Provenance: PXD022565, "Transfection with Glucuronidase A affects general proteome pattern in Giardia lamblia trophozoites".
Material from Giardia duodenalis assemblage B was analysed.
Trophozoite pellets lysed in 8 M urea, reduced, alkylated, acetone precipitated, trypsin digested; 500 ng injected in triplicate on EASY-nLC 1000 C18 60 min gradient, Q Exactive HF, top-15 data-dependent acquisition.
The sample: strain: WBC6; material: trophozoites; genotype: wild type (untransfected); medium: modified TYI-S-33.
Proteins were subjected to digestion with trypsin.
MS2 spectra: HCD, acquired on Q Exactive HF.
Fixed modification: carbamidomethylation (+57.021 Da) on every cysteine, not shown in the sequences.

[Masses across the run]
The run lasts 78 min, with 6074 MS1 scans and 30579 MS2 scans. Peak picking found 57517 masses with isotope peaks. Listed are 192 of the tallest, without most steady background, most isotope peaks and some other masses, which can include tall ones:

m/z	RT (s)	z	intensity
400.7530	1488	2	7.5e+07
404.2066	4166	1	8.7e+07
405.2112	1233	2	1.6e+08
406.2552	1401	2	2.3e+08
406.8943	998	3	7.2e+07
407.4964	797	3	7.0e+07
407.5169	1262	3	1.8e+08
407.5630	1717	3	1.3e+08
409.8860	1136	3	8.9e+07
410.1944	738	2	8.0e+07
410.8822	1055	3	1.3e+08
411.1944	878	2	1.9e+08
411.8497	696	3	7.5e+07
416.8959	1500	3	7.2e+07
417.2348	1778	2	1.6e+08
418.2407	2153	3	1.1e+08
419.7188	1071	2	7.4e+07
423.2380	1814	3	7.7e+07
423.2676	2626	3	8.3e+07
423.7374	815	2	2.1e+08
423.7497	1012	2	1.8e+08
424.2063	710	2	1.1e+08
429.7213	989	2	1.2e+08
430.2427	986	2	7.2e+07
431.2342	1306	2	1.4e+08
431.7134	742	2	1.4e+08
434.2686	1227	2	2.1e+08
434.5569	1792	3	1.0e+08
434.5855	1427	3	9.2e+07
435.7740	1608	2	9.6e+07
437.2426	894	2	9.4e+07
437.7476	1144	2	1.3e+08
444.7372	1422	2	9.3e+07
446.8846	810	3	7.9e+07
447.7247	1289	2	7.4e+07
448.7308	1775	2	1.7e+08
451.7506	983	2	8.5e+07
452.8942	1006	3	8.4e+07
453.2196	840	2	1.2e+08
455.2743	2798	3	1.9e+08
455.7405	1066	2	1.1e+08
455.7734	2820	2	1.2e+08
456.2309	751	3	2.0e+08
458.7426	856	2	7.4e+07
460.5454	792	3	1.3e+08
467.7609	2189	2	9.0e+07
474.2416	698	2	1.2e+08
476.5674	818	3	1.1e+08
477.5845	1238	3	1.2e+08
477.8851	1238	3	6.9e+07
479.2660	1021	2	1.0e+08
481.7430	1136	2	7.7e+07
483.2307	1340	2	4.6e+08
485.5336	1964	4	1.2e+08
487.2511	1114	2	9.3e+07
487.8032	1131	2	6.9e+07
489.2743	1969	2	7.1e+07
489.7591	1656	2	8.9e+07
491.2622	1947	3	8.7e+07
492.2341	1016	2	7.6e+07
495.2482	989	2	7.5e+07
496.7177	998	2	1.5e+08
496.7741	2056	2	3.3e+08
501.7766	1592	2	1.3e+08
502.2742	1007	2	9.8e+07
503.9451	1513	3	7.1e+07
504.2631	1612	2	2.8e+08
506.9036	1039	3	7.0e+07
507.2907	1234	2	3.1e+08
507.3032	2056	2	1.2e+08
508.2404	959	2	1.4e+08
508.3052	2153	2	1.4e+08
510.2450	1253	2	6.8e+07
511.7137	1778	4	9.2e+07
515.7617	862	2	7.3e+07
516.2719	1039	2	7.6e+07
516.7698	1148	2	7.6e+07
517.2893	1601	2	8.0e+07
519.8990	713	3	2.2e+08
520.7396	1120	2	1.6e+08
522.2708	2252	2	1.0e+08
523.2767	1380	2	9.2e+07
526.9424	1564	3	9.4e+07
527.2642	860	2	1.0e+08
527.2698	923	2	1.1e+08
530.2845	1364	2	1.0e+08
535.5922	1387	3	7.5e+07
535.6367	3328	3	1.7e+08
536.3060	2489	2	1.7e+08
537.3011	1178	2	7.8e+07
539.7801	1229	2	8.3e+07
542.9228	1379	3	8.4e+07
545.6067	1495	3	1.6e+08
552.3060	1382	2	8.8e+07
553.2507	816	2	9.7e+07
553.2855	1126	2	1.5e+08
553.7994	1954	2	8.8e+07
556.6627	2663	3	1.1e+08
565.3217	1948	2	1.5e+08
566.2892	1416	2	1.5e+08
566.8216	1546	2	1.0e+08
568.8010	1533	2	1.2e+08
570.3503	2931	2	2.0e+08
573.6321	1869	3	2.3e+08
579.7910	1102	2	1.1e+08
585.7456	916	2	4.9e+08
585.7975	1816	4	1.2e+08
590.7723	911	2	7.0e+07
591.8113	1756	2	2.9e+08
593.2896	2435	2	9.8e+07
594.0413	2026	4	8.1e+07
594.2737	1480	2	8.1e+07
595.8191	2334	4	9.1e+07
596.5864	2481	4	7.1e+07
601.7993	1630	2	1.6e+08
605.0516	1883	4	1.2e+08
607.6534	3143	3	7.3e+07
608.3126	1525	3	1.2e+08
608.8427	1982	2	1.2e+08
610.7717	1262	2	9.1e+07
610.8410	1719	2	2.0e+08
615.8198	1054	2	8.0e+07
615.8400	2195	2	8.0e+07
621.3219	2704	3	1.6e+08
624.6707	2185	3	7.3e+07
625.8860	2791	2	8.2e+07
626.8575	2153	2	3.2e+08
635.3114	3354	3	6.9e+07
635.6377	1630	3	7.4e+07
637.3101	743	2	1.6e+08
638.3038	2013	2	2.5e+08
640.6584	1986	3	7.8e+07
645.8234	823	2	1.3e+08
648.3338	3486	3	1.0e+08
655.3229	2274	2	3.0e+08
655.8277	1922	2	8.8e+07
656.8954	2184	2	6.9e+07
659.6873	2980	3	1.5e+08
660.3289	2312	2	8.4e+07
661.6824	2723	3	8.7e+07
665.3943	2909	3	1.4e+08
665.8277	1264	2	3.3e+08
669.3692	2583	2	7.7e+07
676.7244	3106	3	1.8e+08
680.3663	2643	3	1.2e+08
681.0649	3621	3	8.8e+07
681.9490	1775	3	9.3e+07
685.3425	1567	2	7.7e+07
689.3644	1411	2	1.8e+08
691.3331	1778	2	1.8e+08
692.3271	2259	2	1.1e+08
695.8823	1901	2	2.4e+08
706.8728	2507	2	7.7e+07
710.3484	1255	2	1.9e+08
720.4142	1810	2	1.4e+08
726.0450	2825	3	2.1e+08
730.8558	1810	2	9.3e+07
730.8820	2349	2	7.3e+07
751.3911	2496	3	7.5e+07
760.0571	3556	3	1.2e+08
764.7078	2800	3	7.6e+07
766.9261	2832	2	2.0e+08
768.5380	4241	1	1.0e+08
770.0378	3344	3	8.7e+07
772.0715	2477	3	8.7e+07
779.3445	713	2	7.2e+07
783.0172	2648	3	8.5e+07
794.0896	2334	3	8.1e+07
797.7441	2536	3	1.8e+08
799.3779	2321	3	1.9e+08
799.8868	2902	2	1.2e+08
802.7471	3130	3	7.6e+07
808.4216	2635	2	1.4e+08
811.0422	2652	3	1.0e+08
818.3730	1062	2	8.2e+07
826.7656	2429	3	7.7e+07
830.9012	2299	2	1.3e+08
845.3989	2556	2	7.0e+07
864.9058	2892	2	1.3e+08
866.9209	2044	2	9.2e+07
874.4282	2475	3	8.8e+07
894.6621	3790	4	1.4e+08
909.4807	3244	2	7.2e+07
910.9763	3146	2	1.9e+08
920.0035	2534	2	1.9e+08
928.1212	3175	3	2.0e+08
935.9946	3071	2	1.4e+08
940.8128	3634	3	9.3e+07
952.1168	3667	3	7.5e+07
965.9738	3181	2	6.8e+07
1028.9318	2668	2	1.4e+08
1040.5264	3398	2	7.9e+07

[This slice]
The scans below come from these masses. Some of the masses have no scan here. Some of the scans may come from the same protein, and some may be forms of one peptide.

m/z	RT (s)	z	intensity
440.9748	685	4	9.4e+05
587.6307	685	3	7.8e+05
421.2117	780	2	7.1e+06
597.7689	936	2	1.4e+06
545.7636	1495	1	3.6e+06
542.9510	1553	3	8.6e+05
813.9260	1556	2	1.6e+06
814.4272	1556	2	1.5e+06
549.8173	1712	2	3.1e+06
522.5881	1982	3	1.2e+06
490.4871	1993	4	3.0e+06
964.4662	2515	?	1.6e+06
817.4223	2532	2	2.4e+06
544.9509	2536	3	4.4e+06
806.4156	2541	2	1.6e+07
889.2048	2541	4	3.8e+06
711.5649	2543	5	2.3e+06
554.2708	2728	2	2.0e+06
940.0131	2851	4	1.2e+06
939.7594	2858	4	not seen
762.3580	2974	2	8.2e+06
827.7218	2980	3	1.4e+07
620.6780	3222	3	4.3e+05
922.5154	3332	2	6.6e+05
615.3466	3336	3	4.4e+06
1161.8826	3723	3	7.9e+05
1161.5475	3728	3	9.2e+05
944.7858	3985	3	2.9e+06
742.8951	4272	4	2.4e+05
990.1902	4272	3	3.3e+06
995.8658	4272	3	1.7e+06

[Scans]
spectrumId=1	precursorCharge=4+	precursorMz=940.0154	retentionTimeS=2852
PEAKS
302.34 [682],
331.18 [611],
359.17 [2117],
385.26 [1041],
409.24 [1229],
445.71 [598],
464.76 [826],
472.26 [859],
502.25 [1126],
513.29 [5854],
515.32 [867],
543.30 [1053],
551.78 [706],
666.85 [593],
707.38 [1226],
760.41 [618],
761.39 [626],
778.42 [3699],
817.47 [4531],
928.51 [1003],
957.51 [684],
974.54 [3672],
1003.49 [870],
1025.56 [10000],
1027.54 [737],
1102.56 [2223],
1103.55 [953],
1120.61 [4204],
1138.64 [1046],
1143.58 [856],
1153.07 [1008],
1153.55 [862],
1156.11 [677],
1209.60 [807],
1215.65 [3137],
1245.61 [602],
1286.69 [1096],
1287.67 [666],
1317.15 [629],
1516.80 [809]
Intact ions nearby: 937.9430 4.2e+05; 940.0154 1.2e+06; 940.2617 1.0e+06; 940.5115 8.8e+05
Peak labels:
- int. PNF, 359.17
- y9^2, 464.76
- int. PNFL, 472.26
- y10^2, 513.29
- y5, 515.32
- int. PNFLA, 543.30
- b13^2, 666.85
- b7, 707.38
- b8-H2O, 760.41
- b8-NH3, 761.39
- b8, 778.42
- y9, 928.51
- b10-NH3, 957.51
- b10, 974.54
- y10, 1025.56
- b23-NH3^2, 1102.56
- y24^2, 1120.61
- y11, 1138.64
- y25^2, 1156.11
- b15, 1516.80
Suggested sequence: QVHISAAAPVPNFLAPPATGHSGGGALVIPPQTSPSIAK via the M+1 peak - probable

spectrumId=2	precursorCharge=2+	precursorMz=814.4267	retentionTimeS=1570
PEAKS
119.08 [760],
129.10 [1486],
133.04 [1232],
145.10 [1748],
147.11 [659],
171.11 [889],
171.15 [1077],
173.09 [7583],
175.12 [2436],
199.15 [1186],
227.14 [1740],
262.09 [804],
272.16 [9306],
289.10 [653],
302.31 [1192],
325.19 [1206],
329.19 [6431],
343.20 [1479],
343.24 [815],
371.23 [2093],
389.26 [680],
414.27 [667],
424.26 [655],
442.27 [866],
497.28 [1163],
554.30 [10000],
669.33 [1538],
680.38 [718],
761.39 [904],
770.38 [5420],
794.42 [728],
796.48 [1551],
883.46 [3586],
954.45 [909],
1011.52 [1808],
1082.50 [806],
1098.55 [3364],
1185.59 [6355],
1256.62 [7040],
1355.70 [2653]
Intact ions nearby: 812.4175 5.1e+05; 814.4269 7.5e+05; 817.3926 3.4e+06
Peak labels:
- a2, 145.10
- int. AV, 171.11
- int. VV-CO, 171.15
- b2, 173.09
- y1, 175.12
- int. VV, 199.15
- b3, 272.16
- int. QIT-H2O, 325.19
- y3, 329.19
- int. QIT, 343.20
- a4, 343.24
- b4, 371.23
- a5, 414.27
- b5-H2O, 424.26
- b5, 442.27
- y5, 497.28
- y6, 554.30
- y7, 669.33
- y8, 770.38
- y9, 883.46
- y10, 1011.52
- y11, 1098.55
- y12, 1185.59
- y13, 1256.62
Suggested sequence: TAVVASSQITDGPAPGR via the M+1 peak - confident

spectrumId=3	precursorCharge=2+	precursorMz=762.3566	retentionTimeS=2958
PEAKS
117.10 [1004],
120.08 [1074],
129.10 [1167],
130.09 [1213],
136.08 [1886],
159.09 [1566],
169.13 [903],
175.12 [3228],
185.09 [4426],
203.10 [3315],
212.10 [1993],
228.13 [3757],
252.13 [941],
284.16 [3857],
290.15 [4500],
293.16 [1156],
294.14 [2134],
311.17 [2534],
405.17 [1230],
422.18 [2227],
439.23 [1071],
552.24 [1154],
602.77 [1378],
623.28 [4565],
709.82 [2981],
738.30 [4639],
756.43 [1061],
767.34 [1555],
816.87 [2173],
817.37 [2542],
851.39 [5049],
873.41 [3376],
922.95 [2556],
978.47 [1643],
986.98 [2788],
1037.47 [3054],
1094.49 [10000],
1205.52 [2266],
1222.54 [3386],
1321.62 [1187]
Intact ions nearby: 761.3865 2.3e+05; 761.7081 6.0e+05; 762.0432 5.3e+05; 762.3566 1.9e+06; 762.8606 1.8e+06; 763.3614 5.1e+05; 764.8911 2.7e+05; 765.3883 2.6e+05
Peak labels:
- imm F, 120.08
- imm W, 159.09
- y1, 175.12
- b2-H2O, 185.09
- b2, 203.10
- int. VQ, 228.13
- b3-H2O, 284.16
- y2, 290.15
- y3, 405.17
- y4, 552.24
- y10-H2O^2, 602.77
- y5, 623.28
- y6, 738.30
- y7, 851.39
- y8, 1037.47
- y9, 1094.49
- y10-NH3, 1205.52
- y10, 1222.54
- y11, 1321.62
Suggested sequence: TTVQGWLDAFDDR - confident

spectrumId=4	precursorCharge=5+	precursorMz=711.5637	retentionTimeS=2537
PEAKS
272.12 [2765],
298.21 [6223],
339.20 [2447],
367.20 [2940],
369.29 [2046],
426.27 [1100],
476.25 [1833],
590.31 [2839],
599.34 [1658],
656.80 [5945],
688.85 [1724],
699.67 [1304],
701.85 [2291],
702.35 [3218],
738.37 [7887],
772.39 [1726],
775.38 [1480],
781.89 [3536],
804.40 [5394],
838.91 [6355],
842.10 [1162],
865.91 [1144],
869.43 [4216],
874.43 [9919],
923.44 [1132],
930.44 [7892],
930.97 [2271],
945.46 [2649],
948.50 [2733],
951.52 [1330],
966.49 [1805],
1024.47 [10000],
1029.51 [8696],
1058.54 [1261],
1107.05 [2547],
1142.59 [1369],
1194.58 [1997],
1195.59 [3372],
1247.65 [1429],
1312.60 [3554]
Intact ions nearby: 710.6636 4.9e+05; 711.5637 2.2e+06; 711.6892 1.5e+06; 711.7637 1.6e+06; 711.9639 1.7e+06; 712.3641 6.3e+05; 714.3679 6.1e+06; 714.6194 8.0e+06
Peak labels:
- int. KPSI, 426.27
- int. PYSK, 476.25
- b5, 599.34
- y11^2, 656.80
- y19^3, 738.37
- y21^3, 804.40
- y22^3, 842.10
- y15^2, 869.43
- b8, 930.44
- b9, 1029.51
- y19^2, 1107.05
- b10, 1142.59
- y11, 1312.60
Suggested sequence: KELDLTDDVLPTPYSKPSIKPPQYAQCFSSK via the M+1 peak - probable

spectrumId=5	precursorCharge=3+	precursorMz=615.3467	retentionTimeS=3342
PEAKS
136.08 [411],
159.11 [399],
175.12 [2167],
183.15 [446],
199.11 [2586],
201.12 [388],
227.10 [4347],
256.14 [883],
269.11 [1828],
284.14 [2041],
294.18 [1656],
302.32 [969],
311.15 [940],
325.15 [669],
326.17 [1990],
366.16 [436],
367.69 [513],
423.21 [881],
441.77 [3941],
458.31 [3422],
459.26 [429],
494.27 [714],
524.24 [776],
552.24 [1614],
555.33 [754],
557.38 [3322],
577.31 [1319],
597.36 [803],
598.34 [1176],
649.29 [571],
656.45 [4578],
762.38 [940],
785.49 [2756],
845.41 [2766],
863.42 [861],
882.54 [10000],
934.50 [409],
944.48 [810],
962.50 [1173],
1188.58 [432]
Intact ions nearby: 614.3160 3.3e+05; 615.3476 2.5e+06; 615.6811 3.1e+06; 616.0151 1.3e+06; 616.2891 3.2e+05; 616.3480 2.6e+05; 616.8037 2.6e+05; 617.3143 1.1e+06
Peak labels:
- y1, 175.12
- int. PE-CO, 199.11
- int. TV, 201.12
- int. PE, 227.10
- int. PW-CO, 256.14
- b2, 269.11
- int. PW, 284.14
- b5^2, 325.15
- int. VPE, 326.17
- b3, 366.16
- b7-H2O^2, 423.21
- y8^2, 441.77
- y4, 458.31
- int. PWPI, 494.27
- b4, 552.24
- y5, 557.38
- b5, 649.29
- y6, 656.45
- b6, 762.38
- y7, 785.49
- b7-H2O, 845.41
- b7, 863.42
- y8, 882.54
- a8, 934.50
- b8-H2O, 944.48
- b8, 962.50
- b10, 1188.58
Suggested sequence: MHPWPITVPEVVGIIR - confident
Protein: Alcohol dehydrogenase/ acetaldehyde dehydrogenase acetylating (QR46_0496, A0A132NZL0)

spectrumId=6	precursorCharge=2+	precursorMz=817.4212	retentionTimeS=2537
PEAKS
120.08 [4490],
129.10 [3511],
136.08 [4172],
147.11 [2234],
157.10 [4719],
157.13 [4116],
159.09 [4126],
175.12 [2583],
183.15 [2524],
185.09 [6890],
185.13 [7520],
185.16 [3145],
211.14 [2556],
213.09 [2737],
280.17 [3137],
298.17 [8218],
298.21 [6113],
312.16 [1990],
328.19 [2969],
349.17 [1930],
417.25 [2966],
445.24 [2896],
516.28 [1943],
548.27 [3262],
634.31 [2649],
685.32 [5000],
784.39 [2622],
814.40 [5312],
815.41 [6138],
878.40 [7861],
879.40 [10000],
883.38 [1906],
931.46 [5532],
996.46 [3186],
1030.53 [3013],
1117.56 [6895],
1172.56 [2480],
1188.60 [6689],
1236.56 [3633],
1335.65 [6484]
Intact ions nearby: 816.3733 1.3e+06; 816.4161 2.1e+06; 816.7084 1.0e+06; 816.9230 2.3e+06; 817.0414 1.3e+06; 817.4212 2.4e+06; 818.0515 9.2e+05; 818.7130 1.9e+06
Peak labels:
- imm F, 120.08
- y1-H2O, 129.10
- y1, 147.11
- a2, 157.10
- int. PL-CO, 183.15
- b2, 185.09
- int. PL, 211.14
- b3-H2O, 280.17
- b3, 298.17
- y3, 349.17
- a4, 417.25
- b4, 445.24
- b5, 516.28
- y5, 548.27
- y6, 685.32
- y7, 784.39
- y8, 931.46
- y9, 1030.53
- y10, 1117.56
- y11, 1188.60
- y12, 1335.65
Suggested sequence: SPLFASVFVHAQSDK via the M+1 peak - confident

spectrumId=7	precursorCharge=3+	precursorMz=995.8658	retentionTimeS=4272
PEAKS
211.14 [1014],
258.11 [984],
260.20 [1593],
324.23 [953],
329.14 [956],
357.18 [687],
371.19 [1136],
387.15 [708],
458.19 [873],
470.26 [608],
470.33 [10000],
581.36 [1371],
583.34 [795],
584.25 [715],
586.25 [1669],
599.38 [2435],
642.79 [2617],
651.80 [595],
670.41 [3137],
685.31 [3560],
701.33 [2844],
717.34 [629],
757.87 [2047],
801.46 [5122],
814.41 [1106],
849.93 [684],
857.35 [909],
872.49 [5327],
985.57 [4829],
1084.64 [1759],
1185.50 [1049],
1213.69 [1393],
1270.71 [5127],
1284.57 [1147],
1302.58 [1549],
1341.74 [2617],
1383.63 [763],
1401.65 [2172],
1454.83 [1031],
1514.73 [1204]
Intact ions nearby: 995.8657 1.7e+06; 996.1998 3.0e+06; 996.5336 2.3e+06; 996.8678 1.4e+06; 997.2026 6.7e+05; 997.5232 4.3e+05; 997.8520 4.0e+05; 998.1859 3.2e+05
Peak labels:
- int. PL, 211.14
- int. QE, 258.11
- y2, 260.20
- int. PLL, 324.23
- b3, 329.14
- int. EQV, 357.18
- int. LAGE, 371.19
- int. QEE, 387.15
- b4, 458.19
- y4, 470.33
- y5-H2O, 581.36
- b5, 586.25
- y5, 599.38
- y6, 670.41
- b6, 685.31
- y19^2, 985.57
- b12-H2O, 1185.50
- b13-H2O, 1284.57
- b13, 1302.58
- b14-H2O, 1383.63
- b14, 1401.65
- b15, 1514.73
Suggested sequence: AQEEQVGDGTTSVVILAGEVIAM[+15.9949]AEPLLK via the M+1 peak - probable

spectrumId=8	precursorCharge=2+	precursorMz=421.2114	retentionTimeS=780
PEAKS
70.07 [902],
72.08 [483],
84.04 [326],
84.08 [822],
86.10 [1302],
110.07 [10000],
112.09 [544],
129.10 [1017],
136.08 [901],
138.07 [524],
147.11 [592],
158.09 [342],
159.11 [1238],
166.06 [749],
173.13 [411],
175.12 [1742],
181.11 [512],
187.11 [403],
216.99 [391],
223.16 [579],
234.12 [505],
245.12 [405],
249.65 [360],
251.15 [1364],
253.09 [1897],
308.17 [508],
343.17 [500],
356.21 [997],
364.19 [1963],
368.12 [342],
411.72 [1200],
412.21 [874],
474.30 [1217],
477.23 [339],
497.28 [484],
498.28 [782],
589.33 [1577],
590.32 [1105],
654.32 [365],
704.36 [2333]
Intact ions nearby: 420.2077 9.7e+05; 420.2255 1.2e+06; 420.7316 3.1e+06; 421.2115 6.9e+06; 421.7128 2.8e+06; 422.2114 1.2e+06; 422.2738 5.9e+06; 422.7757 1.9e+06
Peak labels:
- imm V, 72.08
- imm L/I, 86.10
- imm H, 110.07
- imm R-NH3, 112.09
- y1-NH3, 158.09
- int. VS-CO, 159.11
- y1, 175.12
- int. VS, 187.11
- y2-NH3, 245.12
- b2, 253.09
- b3, 368.12
- y4, 474.30
- y5, 589.33
- y6, 704.36
Suggested sequence: HDDLVSR - confident

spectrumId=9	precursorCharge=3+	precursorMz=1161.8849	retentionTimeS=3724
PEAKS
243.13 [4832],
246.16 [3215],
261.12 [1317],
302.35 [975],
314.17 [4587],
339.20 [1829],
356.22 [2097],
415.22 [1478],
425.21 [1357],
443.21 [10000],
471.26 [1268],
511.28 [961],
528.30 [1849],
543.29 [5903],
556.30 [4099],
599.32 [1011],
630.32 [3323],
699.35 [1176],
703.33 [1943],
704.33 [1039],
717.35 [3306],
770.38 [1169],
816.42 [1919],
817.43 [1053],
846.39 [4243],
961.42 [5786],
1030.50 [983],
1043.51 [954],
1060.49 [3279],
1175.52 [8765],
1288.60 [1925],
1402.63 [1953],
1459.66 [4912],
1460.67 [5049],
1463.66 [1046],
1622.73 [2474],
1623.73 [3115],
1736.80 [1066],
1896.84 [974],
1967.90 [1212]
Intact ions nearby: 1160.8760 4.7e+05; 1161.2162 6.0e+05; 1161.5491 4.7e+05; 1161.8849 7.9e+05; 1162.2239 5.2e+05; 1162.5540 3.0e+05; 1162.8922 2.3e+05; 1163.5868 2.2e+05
Peak labels:
- int. EL, 243.13
- y2, 246.16
- int. PY, 261.12
- b3, 314.17
- int. PIQ, 339.20
- int. LEI, 356.22
- a4, 415.22
- b4-H2O, 425.21
- b4, 443.21
- a5, 528.30
- y5, 543.29
- b5, 556.30
- int. PYPIQ, 599.32
- y6, 630.32
- y7-H2O, 699.35
- y7, 717.35
- b7, 816.42
- y8, 846.39
- y9, 961.42
- y10, 1060.49
- y11, 1175.52
- y12, 1288.60
- y13, 1402.63
- y14, 1459.66
- y14 isotope, 1460.67
- y15, 1622.73
- y15 isotope, 1623.73
Suggested sequence: AELEIPYPIQSCIACLYGNIDVDESSPAEAR via the M+3 peak - probable

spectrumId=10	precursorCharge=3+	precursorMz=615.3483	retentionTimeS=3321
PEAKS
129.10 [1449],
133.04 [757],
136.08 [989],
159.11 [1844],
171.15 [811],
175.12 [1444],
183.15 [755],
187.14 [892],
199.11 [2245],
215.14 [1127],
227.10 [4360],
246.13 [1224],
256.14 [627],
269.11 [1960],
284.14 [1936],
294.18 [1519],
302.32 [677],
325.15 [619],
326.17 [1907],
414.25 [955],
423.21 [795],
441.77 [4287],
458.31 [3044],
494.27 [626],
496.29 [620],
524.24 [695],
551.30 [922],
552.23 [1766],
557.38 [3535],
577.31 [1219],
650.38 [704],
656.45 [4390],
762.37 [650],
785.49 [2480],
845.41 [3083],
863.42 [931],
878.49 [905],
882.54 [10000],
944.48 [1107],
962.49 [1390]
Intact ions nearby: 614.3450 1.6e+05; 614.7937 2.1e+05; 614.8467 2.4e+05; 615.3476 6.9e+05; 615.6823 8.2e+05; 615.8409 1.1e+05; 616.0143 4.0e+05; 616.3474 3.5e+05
The same precursor as scan 5 and at about the same time. Shared peaks include scan 5's b8, y1, y4, y5, y6, y7, y8 and y8^2.
Peak labels:
- y1, 175.12
- int. IT-CO, 187.14
- int. PE-CO, 199.11
- int. IT, 215.14
- int. PE, 227.10
- int. PW-CO, 256.14
- b2, 269.11
- int. PW, 284.14
- b5^2, 325.15
- int. VPE, 326.17
- b7-H2O^2, 423.21
- y8^2, 441.77
- y4, 458.31
- a4, 524.24
- b4, 552.23
- y5, 557.38
- y6, 656.45
- b6, 762.37
- y7, 785.49
- b7-H2O, 845.41
- b7, 863.42
- y8, 882.54
- b8-H2O, 944.48
- b8, 962.49
Suggested sequence: MHPWPITVPEVVGIIR - confident
Protein: Alcohol dehydrogenase/ acetaldehyde dehydrogenase acetylating (QR46_0496, A0A132NZL0)

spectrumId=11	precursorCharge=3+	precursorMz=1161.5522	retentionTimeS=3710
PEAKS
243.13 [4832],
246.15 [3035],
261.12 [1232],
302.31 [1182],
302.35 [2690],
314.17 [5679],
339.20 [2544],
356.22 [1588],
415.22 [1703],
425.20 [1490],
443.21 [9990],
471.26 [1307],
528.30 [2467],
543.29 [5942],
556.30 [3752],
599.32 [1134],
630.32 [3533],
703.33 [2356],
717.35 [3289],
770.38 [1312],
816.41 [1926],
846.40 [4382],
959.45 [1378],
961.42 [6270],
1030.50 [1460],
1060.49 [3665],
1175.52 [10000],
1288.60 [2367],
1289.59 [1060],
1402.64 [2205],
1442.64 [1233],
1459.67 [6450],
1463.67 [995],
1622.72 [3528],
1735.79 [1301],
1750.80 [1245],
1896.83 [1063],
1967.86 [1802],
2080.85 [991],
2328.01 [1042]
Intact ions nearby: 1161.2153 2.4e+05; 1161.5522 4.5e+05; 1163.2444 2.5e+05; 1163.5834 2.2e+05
Peak labels:
- int. EL, 243.13
- y2, 246.15
- int. PY, 261.12
- b3, 314.17
- int. PIQ, 339.20
- int. LEI, 356.22
- a4, 415.22
- b4-H2O, 425.20
- b4, 443.21
- int. IPYP, 471.26
- a5, 528.30
- y5, 543.29
- b5, 556.30
- int. PYPIQ, 599.32
- y6, 630.32
- y7, 717.35
- b7, 816.41
- y8, 846.40
- y9, 961.42
- y10, 1060.49
- y11, 1175.52
- y12, 1288.60
- y13, 1402.64
- y14-NH3, 1442.64
- y14, 1459.67
- y15, 1622.72
- y16, 1735.79
Suggested sequence: AELEIPYPIQSCIACLYGNIDVDESSPAEAR via the M+2 peak - confident

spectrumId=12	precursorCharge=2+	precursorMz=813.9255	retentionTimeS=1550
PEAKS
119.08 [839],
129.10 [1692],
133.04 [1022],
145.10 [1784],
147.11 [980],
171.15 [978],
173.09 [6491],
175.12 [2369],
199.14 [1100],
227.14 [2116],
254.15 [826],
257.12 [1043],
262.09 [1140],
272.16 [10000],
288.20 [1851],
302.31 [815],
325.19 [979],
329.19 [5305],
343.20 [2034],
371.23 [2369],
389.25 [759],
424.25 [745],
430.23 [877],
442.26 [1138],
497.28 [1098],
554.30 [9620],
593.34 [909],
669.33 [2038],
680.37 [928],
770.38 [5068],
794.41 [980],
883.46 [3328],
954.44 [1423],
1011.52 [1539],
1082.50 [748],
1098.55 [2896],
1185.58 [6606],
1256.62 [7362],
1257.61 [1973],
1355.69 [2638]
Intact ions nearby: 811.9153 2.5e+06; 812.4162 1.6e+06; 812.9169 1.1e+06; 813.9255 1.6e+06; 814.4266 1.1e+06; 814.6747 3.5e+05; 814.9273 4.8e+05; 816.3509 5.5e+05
Peak labels:
- a2, 145.10
- int. VV-CO, 171.15
- b2, 173.09
- y1, 175.12
- int. VV, 199.14
- b3-H2O, 254.15
- b3, 272.16
- int. QIT-H2O, 325.19
- y3, 329.19
- int. QIT, 343.20
- b4, 371.23
- b5-H2O, 424.25
- int. SQIT, 430.23
- b5, 442.26
- y5, 497.28
- y6, 554.30
- y7, 669.33
- y8, 770.38
- y9, 883.46
- y10, 1011.52
- y11, 1098.55
- y12, 1185.58
- y13, 1256.62
- y14, 1355.69
Suggested sequence: TAVVASSQITDGPAPGR - confident

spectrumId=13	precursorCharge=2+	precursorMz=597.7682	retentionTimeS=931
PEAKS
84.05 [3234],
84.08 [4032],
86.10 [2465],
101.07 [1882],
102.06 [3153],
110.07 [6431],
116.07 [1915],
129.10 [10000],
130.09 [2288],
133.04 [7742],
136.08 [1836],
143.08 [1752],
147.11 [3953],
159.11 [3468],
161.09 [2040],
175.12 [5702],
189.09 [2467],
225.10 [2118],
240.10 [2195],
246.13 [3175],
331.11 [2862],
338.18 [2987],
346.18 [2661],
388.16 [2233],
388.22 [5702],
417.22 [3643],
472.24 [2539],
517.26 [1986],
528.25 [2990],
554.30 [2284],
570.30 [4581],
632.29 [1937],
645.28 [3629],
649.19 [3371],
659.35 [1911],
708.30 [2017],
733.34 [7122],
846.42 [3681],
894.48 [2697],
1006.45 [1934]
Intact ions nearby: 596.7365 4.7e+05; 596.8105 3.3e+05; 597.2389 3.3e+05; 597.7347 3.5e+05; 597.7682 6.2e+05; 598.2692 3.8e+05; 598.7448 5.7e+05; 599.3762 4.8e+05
Peak labels:
- imm E-H2O, 84.05
- imm K-NH3, 84.08
- imm L/I, 86.10
- imm E, 102.06
- y1-H2O, 129.10
- y1-NH3, 130.09
- imm C(cam), 133.04
- y1, 147.11
- a2, 161.09
- b2, 189.09
- b3-H2O, 331.11
- y4, 388.22
- y5, 517.26
- y6, 632.29
- y7, 733.34
- y8, 846.42
- y9, 1006.45
Suggested sequence: STCLTDEPSGK - confident

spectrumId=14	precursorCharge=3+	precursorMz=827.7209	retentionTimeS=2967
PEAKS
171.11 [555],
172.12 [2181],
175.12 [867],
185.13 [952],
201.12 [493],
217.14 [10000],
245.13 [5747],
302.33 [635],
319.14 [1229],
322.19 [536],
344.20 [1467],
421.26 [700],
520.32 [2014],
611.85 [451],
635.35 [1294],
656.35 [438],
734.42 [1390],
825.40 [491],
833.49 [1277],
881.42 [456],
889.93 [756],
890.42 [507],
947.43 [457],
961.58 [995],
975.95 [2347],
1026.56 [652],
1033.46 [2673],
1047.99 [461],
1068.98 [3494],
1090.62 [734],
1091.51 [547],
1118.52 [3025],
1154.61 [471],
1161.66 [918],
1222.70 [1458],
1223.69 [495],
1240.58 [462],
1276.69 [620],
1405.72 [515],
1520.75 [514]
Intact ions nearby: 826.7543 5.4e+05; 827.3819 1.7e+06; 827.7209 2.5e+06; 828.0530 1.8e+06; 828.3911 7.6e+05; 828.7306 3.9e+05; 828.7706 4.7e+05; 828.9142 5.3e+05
Peak labels:
- int. VA, 171.11
- y1, 175.12
- a2, 217.14
- b2, 245.13
- y2, 322.19
- b3, 344.20
- y3, 421.26
- y4, 520.32
- y5, 635.35
- y6, 734.42
- y14^2, 825.40
- y7, 833.49
- y15-NH3^2, 881.42
- y15^2, 889.93
- y16^2, 947.43
- y8, 961.58
- y17^2, 975.95
- y18^2, 1033.46
- y19^2, 1068.98
- y9, 1090.62
- y20^2, 1118.52
- y10, 1161.66
- p^2, 1240.58
- y11, 1276.69
- y13, 1520.75
Suggested sequence: MIVADGDEEDEDAEKVVDVVFR via the M+1 peak - confident

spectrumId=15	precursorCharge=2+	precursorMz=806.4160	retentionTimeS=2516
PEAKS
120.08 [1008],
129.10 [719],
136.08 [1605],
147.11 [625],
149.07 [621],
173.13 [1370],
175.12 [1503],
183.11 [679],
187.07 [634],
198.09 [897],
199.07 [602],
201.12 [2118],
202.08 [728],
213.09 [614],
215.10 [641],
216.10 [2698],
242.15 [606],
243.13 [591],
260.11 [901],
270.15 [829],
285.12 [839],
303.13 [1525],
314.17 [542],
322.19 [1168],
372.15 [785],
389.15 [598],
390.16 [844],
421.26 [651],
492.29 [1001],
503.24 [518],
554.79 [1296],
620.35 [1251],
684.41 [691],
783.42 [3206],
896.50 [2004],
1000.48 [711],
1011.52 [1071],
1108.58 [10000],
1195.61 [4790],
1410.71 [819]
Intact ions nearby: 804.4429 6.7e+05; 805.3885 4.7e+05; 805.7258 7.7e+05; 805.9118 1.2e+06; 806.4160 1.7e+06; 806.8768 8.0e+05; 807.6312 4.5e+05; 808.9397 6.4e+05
Peak labels:
- imm F, 120.08
- imm Y, 136.08
- a2, 173.13
- y1, 175.12
- b2-H2O, 183.11
- int. SQ-H2O, 198.09
- b2, 201.12
- int. PD, 213.09
- int. SQ, 216.10
- b3-H2O, 270.15
- int. SSQ-H2O, 285.12
- int. SSQ, 303.13
- y2, 322.19
- int. SSQS, 390.16
- y3, 421.26
- y4, 492.29
- b5, 503.24
- y9^2, 554.79
- y5, 620.35
- y6, 783.42
- y7, 896.50
- y8, 1011.52
- y9, 1108.58
- y10, 1195.61
- y12, 1410.71
Suggested sequence: ISSQSPDIYQAVFR via the M+1 peak - confident

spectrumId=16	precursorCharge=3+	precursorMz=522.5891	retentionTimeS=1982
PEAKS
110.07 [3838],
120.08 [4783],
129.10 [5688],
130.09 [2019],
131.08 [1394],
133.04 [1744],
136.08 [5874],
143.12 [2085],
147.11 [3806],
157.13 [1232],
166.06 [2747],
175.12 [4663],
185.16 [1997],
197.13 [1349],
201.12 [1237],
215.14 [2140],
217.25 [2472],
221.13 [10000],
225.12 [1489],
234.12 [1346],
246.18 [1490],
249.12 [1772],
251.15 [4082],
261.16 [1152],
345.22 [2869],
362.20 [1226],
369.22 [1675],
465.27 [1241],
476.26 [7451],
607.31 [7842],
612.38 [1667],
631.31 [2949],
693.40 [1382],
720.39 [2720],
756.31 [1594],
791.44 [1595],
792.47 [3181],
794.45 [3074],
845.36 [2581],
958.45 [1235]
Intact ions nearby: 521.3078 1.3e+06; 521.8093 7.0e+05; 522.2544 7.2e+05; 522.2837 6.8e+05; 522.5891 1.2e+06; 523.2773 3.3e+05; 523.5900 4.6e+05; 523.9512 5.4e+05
Peak labels:
- y1, 175.12
- y3, 345.22
- y4, 476.26
- y5, 607.31
- y6, 720.39
- b7-H2O, 756.31
- b8, 845.36
- b9, 958.45
Suggested sequence: KDENGETALMMAVR via the M+1 peak - probable

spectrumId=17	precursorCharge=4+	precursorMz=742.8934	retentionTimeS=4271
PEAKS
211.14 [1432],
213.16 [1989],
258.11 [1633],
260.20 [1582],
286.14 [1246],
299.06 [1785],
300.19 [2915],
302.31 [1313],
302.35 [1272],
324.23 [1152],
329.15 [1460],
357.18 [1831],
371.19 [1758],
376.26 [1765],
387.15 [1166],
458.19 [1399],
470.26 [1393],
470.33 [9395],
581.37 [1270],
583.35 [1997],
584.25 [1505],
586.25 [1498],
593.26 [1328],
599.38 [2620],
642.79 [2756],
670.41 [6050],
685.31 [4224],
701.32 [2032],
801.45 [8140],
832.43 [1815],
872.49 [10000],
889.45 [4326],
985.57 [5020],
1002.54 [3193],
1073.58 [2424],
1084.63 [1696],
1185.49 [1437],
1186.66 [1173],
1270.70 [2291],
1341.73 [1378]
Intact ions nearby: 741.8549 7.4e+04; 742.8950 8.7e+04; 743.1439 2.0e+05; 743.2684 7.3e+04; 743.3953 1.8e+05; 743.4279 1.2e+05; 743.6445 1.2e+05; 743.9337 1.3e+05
Peak labels:
- int. PL, 211.14
- int. VI, 213.16
- int. QE, 258.11
- y2, 260.20
- int. GEV, 286.14
- y5^2, 300.19
- int. PLL, 324.23
- b3, 329.15
- int. EQV, 357.18
- int. LAGE, 371.19
- int. QEE, 387.15
- b4, 458.19
- y4, 470.33
- y5-H2O, 581.37
- b5, 586.25
- y5, 599.38
- y6, 670.41
- b6, 685.31
- y7, 801.45
- y8, 872.49
- y9, 985.57
- y10, 1084.63
- b12-H2O, 1185.49
- y12, 1270.70
- y13, 1341.73
Suggested sequence: AQEEQVGDGTTSVVILAGEVIAMAEPLLK - confident
Probably co-isolated: TVVIALGGNAMLQAK (2+, m/z 743.43): y8 832.43, y9 889.45, y10 1002.54, y11 1073.58, y12 1186.66

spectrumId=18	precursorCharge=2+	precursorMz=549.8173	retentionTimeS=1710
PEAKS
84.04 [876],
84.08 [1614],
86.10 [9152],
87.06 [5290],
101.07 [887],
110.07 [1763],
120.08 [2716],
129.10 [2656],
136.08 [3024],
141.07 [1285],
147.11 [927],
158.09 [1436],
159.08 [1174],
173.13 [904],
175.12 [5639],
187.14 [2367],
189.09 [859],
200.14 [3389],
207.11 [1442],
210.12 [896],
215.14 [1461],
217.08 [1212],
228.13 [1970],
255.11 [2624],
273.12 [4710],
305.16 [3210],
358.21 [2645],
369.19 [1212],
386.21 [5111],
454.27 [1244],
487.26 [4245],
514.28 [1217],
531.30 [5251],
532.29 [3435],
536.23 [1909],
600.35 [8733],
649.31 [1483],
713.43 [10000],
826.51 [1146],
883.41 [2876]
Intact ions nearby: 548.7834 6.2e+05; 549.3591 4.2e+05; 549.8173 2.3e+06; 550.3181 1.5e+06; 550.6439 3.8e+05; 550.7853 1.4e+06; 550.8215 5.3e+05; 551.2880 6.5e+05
Peak labels:
- imm L/I, 86.10
- imm N, 87.06
- b2-H2O, 141.07
- y1-NH3, 158.09
- b2, 159.08
- y1, 175.12
- int. LT-CO, 187.14
- int. NI-CO, 200.14
- int. LT, 215.14
- int. NI, 228.13
- b3-H2O, 255.11
- b3, 273.12
- y4-NH3, 369.19
- y5, 487.26
- y6, 600.35
- y8, 826.51
Suggested sequence: GTNIILTPGGR - confident

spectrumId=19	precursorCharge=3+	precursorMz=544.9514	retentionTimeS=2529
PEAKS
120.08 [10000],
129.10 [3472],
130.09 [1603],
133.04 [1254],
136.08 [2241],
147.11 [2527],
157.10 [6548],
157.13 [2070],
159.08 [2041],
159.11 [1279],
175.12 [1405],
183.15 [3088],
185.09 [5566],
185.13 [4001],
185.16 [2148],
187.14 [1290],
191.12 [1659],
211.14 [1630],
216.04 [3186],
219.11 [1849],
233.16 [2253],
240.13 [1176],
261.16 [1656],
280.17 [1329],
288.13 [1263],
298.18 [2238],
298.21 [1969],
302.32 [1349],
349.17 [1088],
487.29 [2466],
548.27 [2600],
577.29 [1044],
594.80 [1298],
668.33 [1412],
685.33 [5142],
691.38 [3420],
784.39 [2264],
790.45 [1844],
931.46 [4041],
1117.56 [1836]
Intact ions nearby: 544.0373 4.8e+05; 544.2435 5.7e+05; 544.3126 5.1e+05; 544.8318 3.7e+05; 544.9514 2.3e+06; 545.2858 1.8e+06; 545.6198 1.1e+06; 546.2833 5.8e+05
Peak labels:
- imm F, 120.08
- y1-H2O, 129.10
- y1-NH3, 130.09
- y1, 147.11
- a2, 157.10
- int. AS, 159.08
- int. PL-CO, 183.15
- b2, 185.09
- int. FA-CO, 191.12
- int. PL, 211.14
- int. FA, 219.11
- int. LF-CO, 233.16
- int. LF, 261.16
- b3-H2O, 280.17
- b3, 298.18
- y3, 349.17
- y5, 548.27
- y11^2, 594.80
- y6, 685.33
- y7, 784.39
- y8, 931.46
- y10, 1117.56
Suggested sequence: SPLFASVFVHAQSDK - confident

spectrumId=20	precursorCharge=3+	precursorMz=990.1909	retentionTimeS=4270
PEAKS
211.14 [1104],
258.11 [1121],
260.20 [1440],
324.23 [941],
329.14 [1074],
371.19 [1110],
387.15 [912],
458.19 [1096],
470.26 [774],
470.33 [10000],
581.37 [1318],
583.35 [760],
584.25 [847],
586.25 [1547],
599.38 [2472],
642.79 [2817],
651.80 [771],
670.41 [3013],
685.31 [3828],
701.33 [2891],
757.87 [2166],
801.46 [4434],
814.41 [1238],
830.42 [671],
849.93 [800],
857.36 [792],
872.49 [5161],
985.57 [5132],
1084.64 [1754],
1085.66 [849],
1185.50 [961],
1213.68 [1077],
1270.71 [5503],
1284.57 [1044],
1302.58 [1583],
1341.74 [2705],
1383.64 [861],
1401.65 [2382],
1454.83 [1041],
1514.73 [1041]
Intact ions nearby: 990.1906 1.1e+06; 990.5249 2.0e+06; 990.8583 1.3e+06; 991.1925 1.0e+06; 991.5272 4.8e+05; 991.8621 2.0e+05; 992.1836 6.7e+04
Same neutral mass as scan 17, in a different charge state and at about the same time. Shared peaks include scan 17's y5, y6, y7, y8, y9, y10, y12 and y13.
Peak labels:
- int. PL, 211.14
- int. QE, 258.11
- y2, 260.20
- int. PLL, 324.23
- b3, 329.14
- int. LAGE, 371.19
- int. QEE, 387.15
- b4, 458.19
- y4, 470.33
- y5-H2O, 581.37
- b5, 586.25
- y5, 599.38
- y6, 670.41
- b6, 685.31
- y7, 801.46
- b8, 857.36
- y8, 872.49
- y9, 985.57
- y10, 1084.64
- b12-H2O, 1185.50
- y11, 1213.68
- y12, 1270.71
- b13-H2O, 1284.57
- b13, 1302.58
- y13, 1341.74
- b14-H2O, 1383.64
- b14, 1401.65
- y14, 1454.83
- b15, 1514.73
Suggested sequence: AQEEQVGDGTTSVVILAGEVIAMAEPLLK - confident

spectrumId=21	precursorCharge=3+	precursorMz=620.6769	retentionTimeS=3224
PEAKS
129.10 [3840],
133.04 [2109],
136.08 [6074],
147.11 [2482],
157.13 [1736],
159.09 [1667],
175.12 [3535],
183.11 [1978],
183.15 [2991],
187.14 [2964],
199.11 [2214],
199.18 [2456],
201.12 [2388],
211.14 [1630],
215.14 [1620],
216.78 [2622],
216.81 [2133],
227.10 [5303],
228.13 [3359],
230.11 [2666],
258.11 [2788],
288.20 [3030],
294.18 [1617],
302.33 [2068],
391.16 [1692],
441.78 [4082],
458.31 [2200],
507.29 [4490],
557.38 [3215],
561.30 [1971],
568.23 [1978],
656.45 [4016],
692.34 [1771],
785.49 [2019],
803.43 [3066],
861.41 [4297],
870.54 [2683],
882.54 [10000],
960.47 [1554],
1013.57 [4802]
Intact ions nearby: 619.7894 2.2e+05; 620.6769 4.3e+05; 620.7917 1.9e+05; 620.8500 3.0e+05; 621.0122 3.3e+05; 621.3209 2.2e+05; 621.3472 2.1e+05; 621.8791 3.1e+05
Relative to scan 10, this peptide measures about 15.99 Da heavier. The peaks in common include that scan's y1, y4, y5, y6, y7, y8 and y8^2. Shifted by that mass: scan 10's b4 to 568.23.
Peak labels:
- imm W, 159.09
- y1, 175.12
- y2, 288.20
- y8^2, 441.78
- y4, 458.31
- y5, 557.38
- b4, 568.23
- y6, 656.45
- y7, 785.49
- b7-H2O, 861.41
- y8, 882.54
- b8-H2O, 960.47
Suggested sequence: M[+15.9949]HPWPITVPEVVGIIR - confident
Protein: Alcohol dehydrogenase/ acetaldehyde dehydrogenase acetylating (QR46_0496, A0A132NZL0)

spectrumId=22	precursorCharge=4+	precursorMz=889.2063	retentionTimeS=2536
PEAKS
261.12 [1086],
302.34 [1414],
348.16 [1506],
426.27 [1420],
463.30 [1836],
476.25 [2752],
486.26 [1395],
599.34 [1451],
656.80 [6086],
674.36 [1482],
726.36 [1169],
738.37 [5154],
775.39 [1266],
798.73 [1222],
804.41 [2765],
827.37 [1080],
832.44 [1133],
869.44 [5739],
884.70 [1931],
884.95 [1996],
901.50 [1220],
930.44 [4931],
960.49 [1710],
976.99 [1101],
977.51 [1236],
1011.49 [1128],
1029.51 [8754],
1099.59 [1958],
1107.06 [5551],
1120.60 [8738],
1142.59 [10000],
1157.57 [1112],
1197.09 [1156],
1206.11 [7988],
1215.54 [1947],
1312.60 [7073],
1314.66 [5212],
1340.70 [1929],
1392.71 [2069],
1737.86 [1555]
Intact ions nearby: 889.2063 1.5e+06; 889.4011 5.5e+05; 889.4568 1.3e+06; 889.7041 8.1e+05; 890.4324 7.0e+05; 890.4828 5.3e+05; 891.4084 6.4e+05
Peak labels:
- int. PY, 261.12
- int. PYS, 348.16
- int. KPSI, 426.27
- int. PYSK, 476.25
- b4, 486.26
- b5, 599.34
- y11^2, 656.80
- y19^3, 738.37
- y21^3, 804.41
- y7, 827.37
- y15^2, 869.44
- p-NH3^4, 884.70
- b8, 930.44
- b9-H2O, 1011.49
- b9, 1029.51
- y19^2, 1107.06
- b10, 1142.59
- y21^2, 1206.11
- y10, 1215.54
- y11, 1312.60
- b12, 1340.70
- y15, 1737.86
Suggested sequence: KELDLTDDVLPTPYSKPSIKPPQYAQCFSSK via the M+1 peak - probable

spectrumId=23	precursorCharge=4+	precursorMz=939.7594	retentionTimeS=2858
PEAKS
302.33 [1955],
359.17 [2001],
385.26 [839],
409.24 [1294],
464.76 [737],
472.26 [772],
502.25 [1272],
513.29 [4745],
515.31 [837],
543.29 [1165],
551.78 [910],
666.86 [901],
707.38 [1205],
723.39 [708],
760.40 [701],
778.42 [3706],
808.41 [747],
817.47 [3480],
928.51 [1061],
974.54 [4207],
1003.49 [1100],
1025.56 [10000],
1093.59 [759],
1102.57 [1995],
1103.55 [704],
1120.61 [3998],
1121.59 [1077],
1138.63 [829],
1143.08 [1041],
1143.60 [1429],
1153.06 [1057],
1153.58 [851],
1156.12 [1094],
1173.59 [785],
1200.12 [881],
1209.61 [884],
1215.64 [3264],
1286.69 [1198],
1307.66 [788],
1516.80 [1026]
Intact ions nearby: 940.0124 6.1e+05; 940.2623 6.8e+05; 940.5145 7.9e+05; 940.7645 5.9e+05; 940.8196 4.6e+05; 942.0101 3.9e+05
Peak labels:
- int. PNF, 359.17
- y9^2, 464.76
- int. PNFL, 472.26
- y10^2, 513.29
- y5, 515.31
- int. PNFLA, 543.29
- b13^2, 666.86
- b7, 707.38
- b14^2, 723.39
- b8-H2O, 760.40
- b8, 778.42
- y9, 928.51
- b10, 974.54
- y10, 1025.56
- y35^3, 1093.59
- b23-NH3^2, 1102.57
- y24^2, 1120.61
- y11, 1138.63
- y25^2, 1156.12
- b15, 1516.80
Suggested sequence: QVHISAAAPVPNFLAPPATGHSGGGALVIPPQTSPSIAK - probable

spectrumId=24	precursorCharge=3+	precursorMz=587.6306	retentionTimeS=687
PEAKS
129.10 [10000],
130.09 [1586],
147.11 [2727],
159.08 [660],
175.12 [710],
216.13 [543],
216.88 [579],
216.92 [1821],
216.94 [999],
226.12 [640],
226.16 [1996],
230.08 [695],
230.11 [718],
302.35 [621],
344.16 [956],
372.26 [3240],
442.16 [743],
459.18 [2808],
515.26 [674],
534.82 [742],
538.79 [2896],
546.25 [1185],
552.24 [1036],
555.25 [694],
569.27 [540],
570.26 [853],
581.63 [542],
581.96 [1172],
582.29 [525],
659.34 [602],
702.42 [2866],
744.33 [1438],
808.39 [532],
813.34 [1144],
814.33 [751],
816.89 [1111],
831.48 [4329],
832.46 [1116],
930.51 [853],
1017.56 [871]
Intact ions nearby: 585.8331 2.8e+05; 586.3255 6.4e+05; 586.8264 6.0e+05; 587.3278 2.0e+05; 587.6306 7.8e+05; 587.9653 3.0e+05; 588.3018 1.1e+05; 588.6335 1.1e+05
Peak labels:
- y1-H2O, 129.10
- y1-NH3, 130.09
- y1, 147.11
- b2-NH3, 226.12
- y3, 372.26
- b5, 515.26
- p-H2O^3, 581.63
- p-NH3^3, 581.96
- y12^2, 659.34
- y6, 702.42
- b7, 744.33
- y15-NH3^2, 808.39
- b8-H2O, 813.34
- b8-NH3, 814.33
- y15^2, 816.89
- y8, 930.51
- y9, 1017.56
Suggested sequence: KNNSANDSVEDSKPKK - confident

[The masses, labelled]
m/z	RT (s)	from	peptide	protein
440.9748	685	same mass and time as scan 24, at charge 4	KNNSANDSVEDSKPKK	-
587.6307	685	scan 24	KNNSANDSVEDSKPKK	-
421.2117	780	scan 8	HDDLVSR	-
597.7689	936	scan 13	STCLTDEPSGK	-
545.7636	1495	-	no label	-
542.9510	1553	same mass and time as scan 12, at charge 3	TAVVASSQITDGPAPGR	-
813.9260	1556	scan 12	TAVVASSQITDGPAPGR	-
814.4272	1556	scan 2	TAVVASSQITDGPAPGR via the M+1 peak	-
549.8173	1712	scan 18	GTNIILTPGGR	-
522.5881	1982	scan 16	KDENGETALMMAVR via the M+1 peak	-
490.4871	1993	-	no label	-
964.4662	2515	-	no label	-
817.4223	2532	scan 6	SPLFASVFVHAQSDK via the M+1 peak	-
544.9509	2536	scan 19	SPLFASVFVHAQSDK	-
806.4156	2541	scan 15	ISSQSPDIYQAVFR via the M+1 peak	-
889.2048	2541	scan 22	KELDLTDDVLPTPYSKPSIKPPQYAQCFSSK via the M+1 peak	-
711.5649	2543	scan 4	KELDLTDDVLPTPYSKPSIKPPQYAQCFSSK via the M+1 peak	-
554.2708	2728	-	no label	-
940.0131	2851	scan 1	QVHISAAAPVPNFLAPPATGHSGGGALVIPPQTSPSIAK via the M+1 peak	-
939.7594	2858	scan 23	QVHISAAAPVPNFLAPPATGHSGGGALVIPPQTSPSIAK	-
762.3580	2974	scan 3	TTVQGWLDAFDDR	-
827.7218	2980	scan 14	MIVADGDEEDEDAEKVVDVVFR via the M+1 peak	-
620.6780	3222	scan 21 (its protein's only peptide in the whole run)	M[+15.9949]HPWPITVPEVVGIIR	Alcohol dehydrogenase/ acetaldehyde dehydrogenase acetylating (A0A132NZL0) (rests on one peptide)
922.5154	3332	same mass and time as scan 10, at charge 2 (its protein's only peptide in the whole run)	MHPWPITVPEVVGIIR	Alcohol dehydrogenase/ acetaldehyde dehydrogenase acetylating (A0A132NZL0) (rests on one peptide)
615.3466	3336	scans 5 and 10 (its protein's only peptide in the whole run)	MHPWPITVPEVVGIIR	Alcohol dehydrogenase/ acetaldehyde dehydrogenase acetylating (A0A132NZL0) (rests on one peptide)
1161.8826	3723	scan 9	AELEIPYPIQSCIACLYGNIDVDESSPAEAR via the M+3 peak	-
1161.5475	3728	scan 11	AELEIPYPIQSCIACLYGNIDVDESSPAEAR via the M+2 peak	-
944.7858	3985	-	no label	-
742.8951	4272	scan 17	AQEEQVGDGTTSVVILAGEVIAMAEPLLK	-
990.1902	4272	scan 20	AQEEQVGDGTTSVVILAGEVIAMAEPLLK	-
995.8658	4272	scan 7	AQEEQVGDGTTSVVILAGEVIAM[+15.9949]AEPLLK via the M+1 peak	-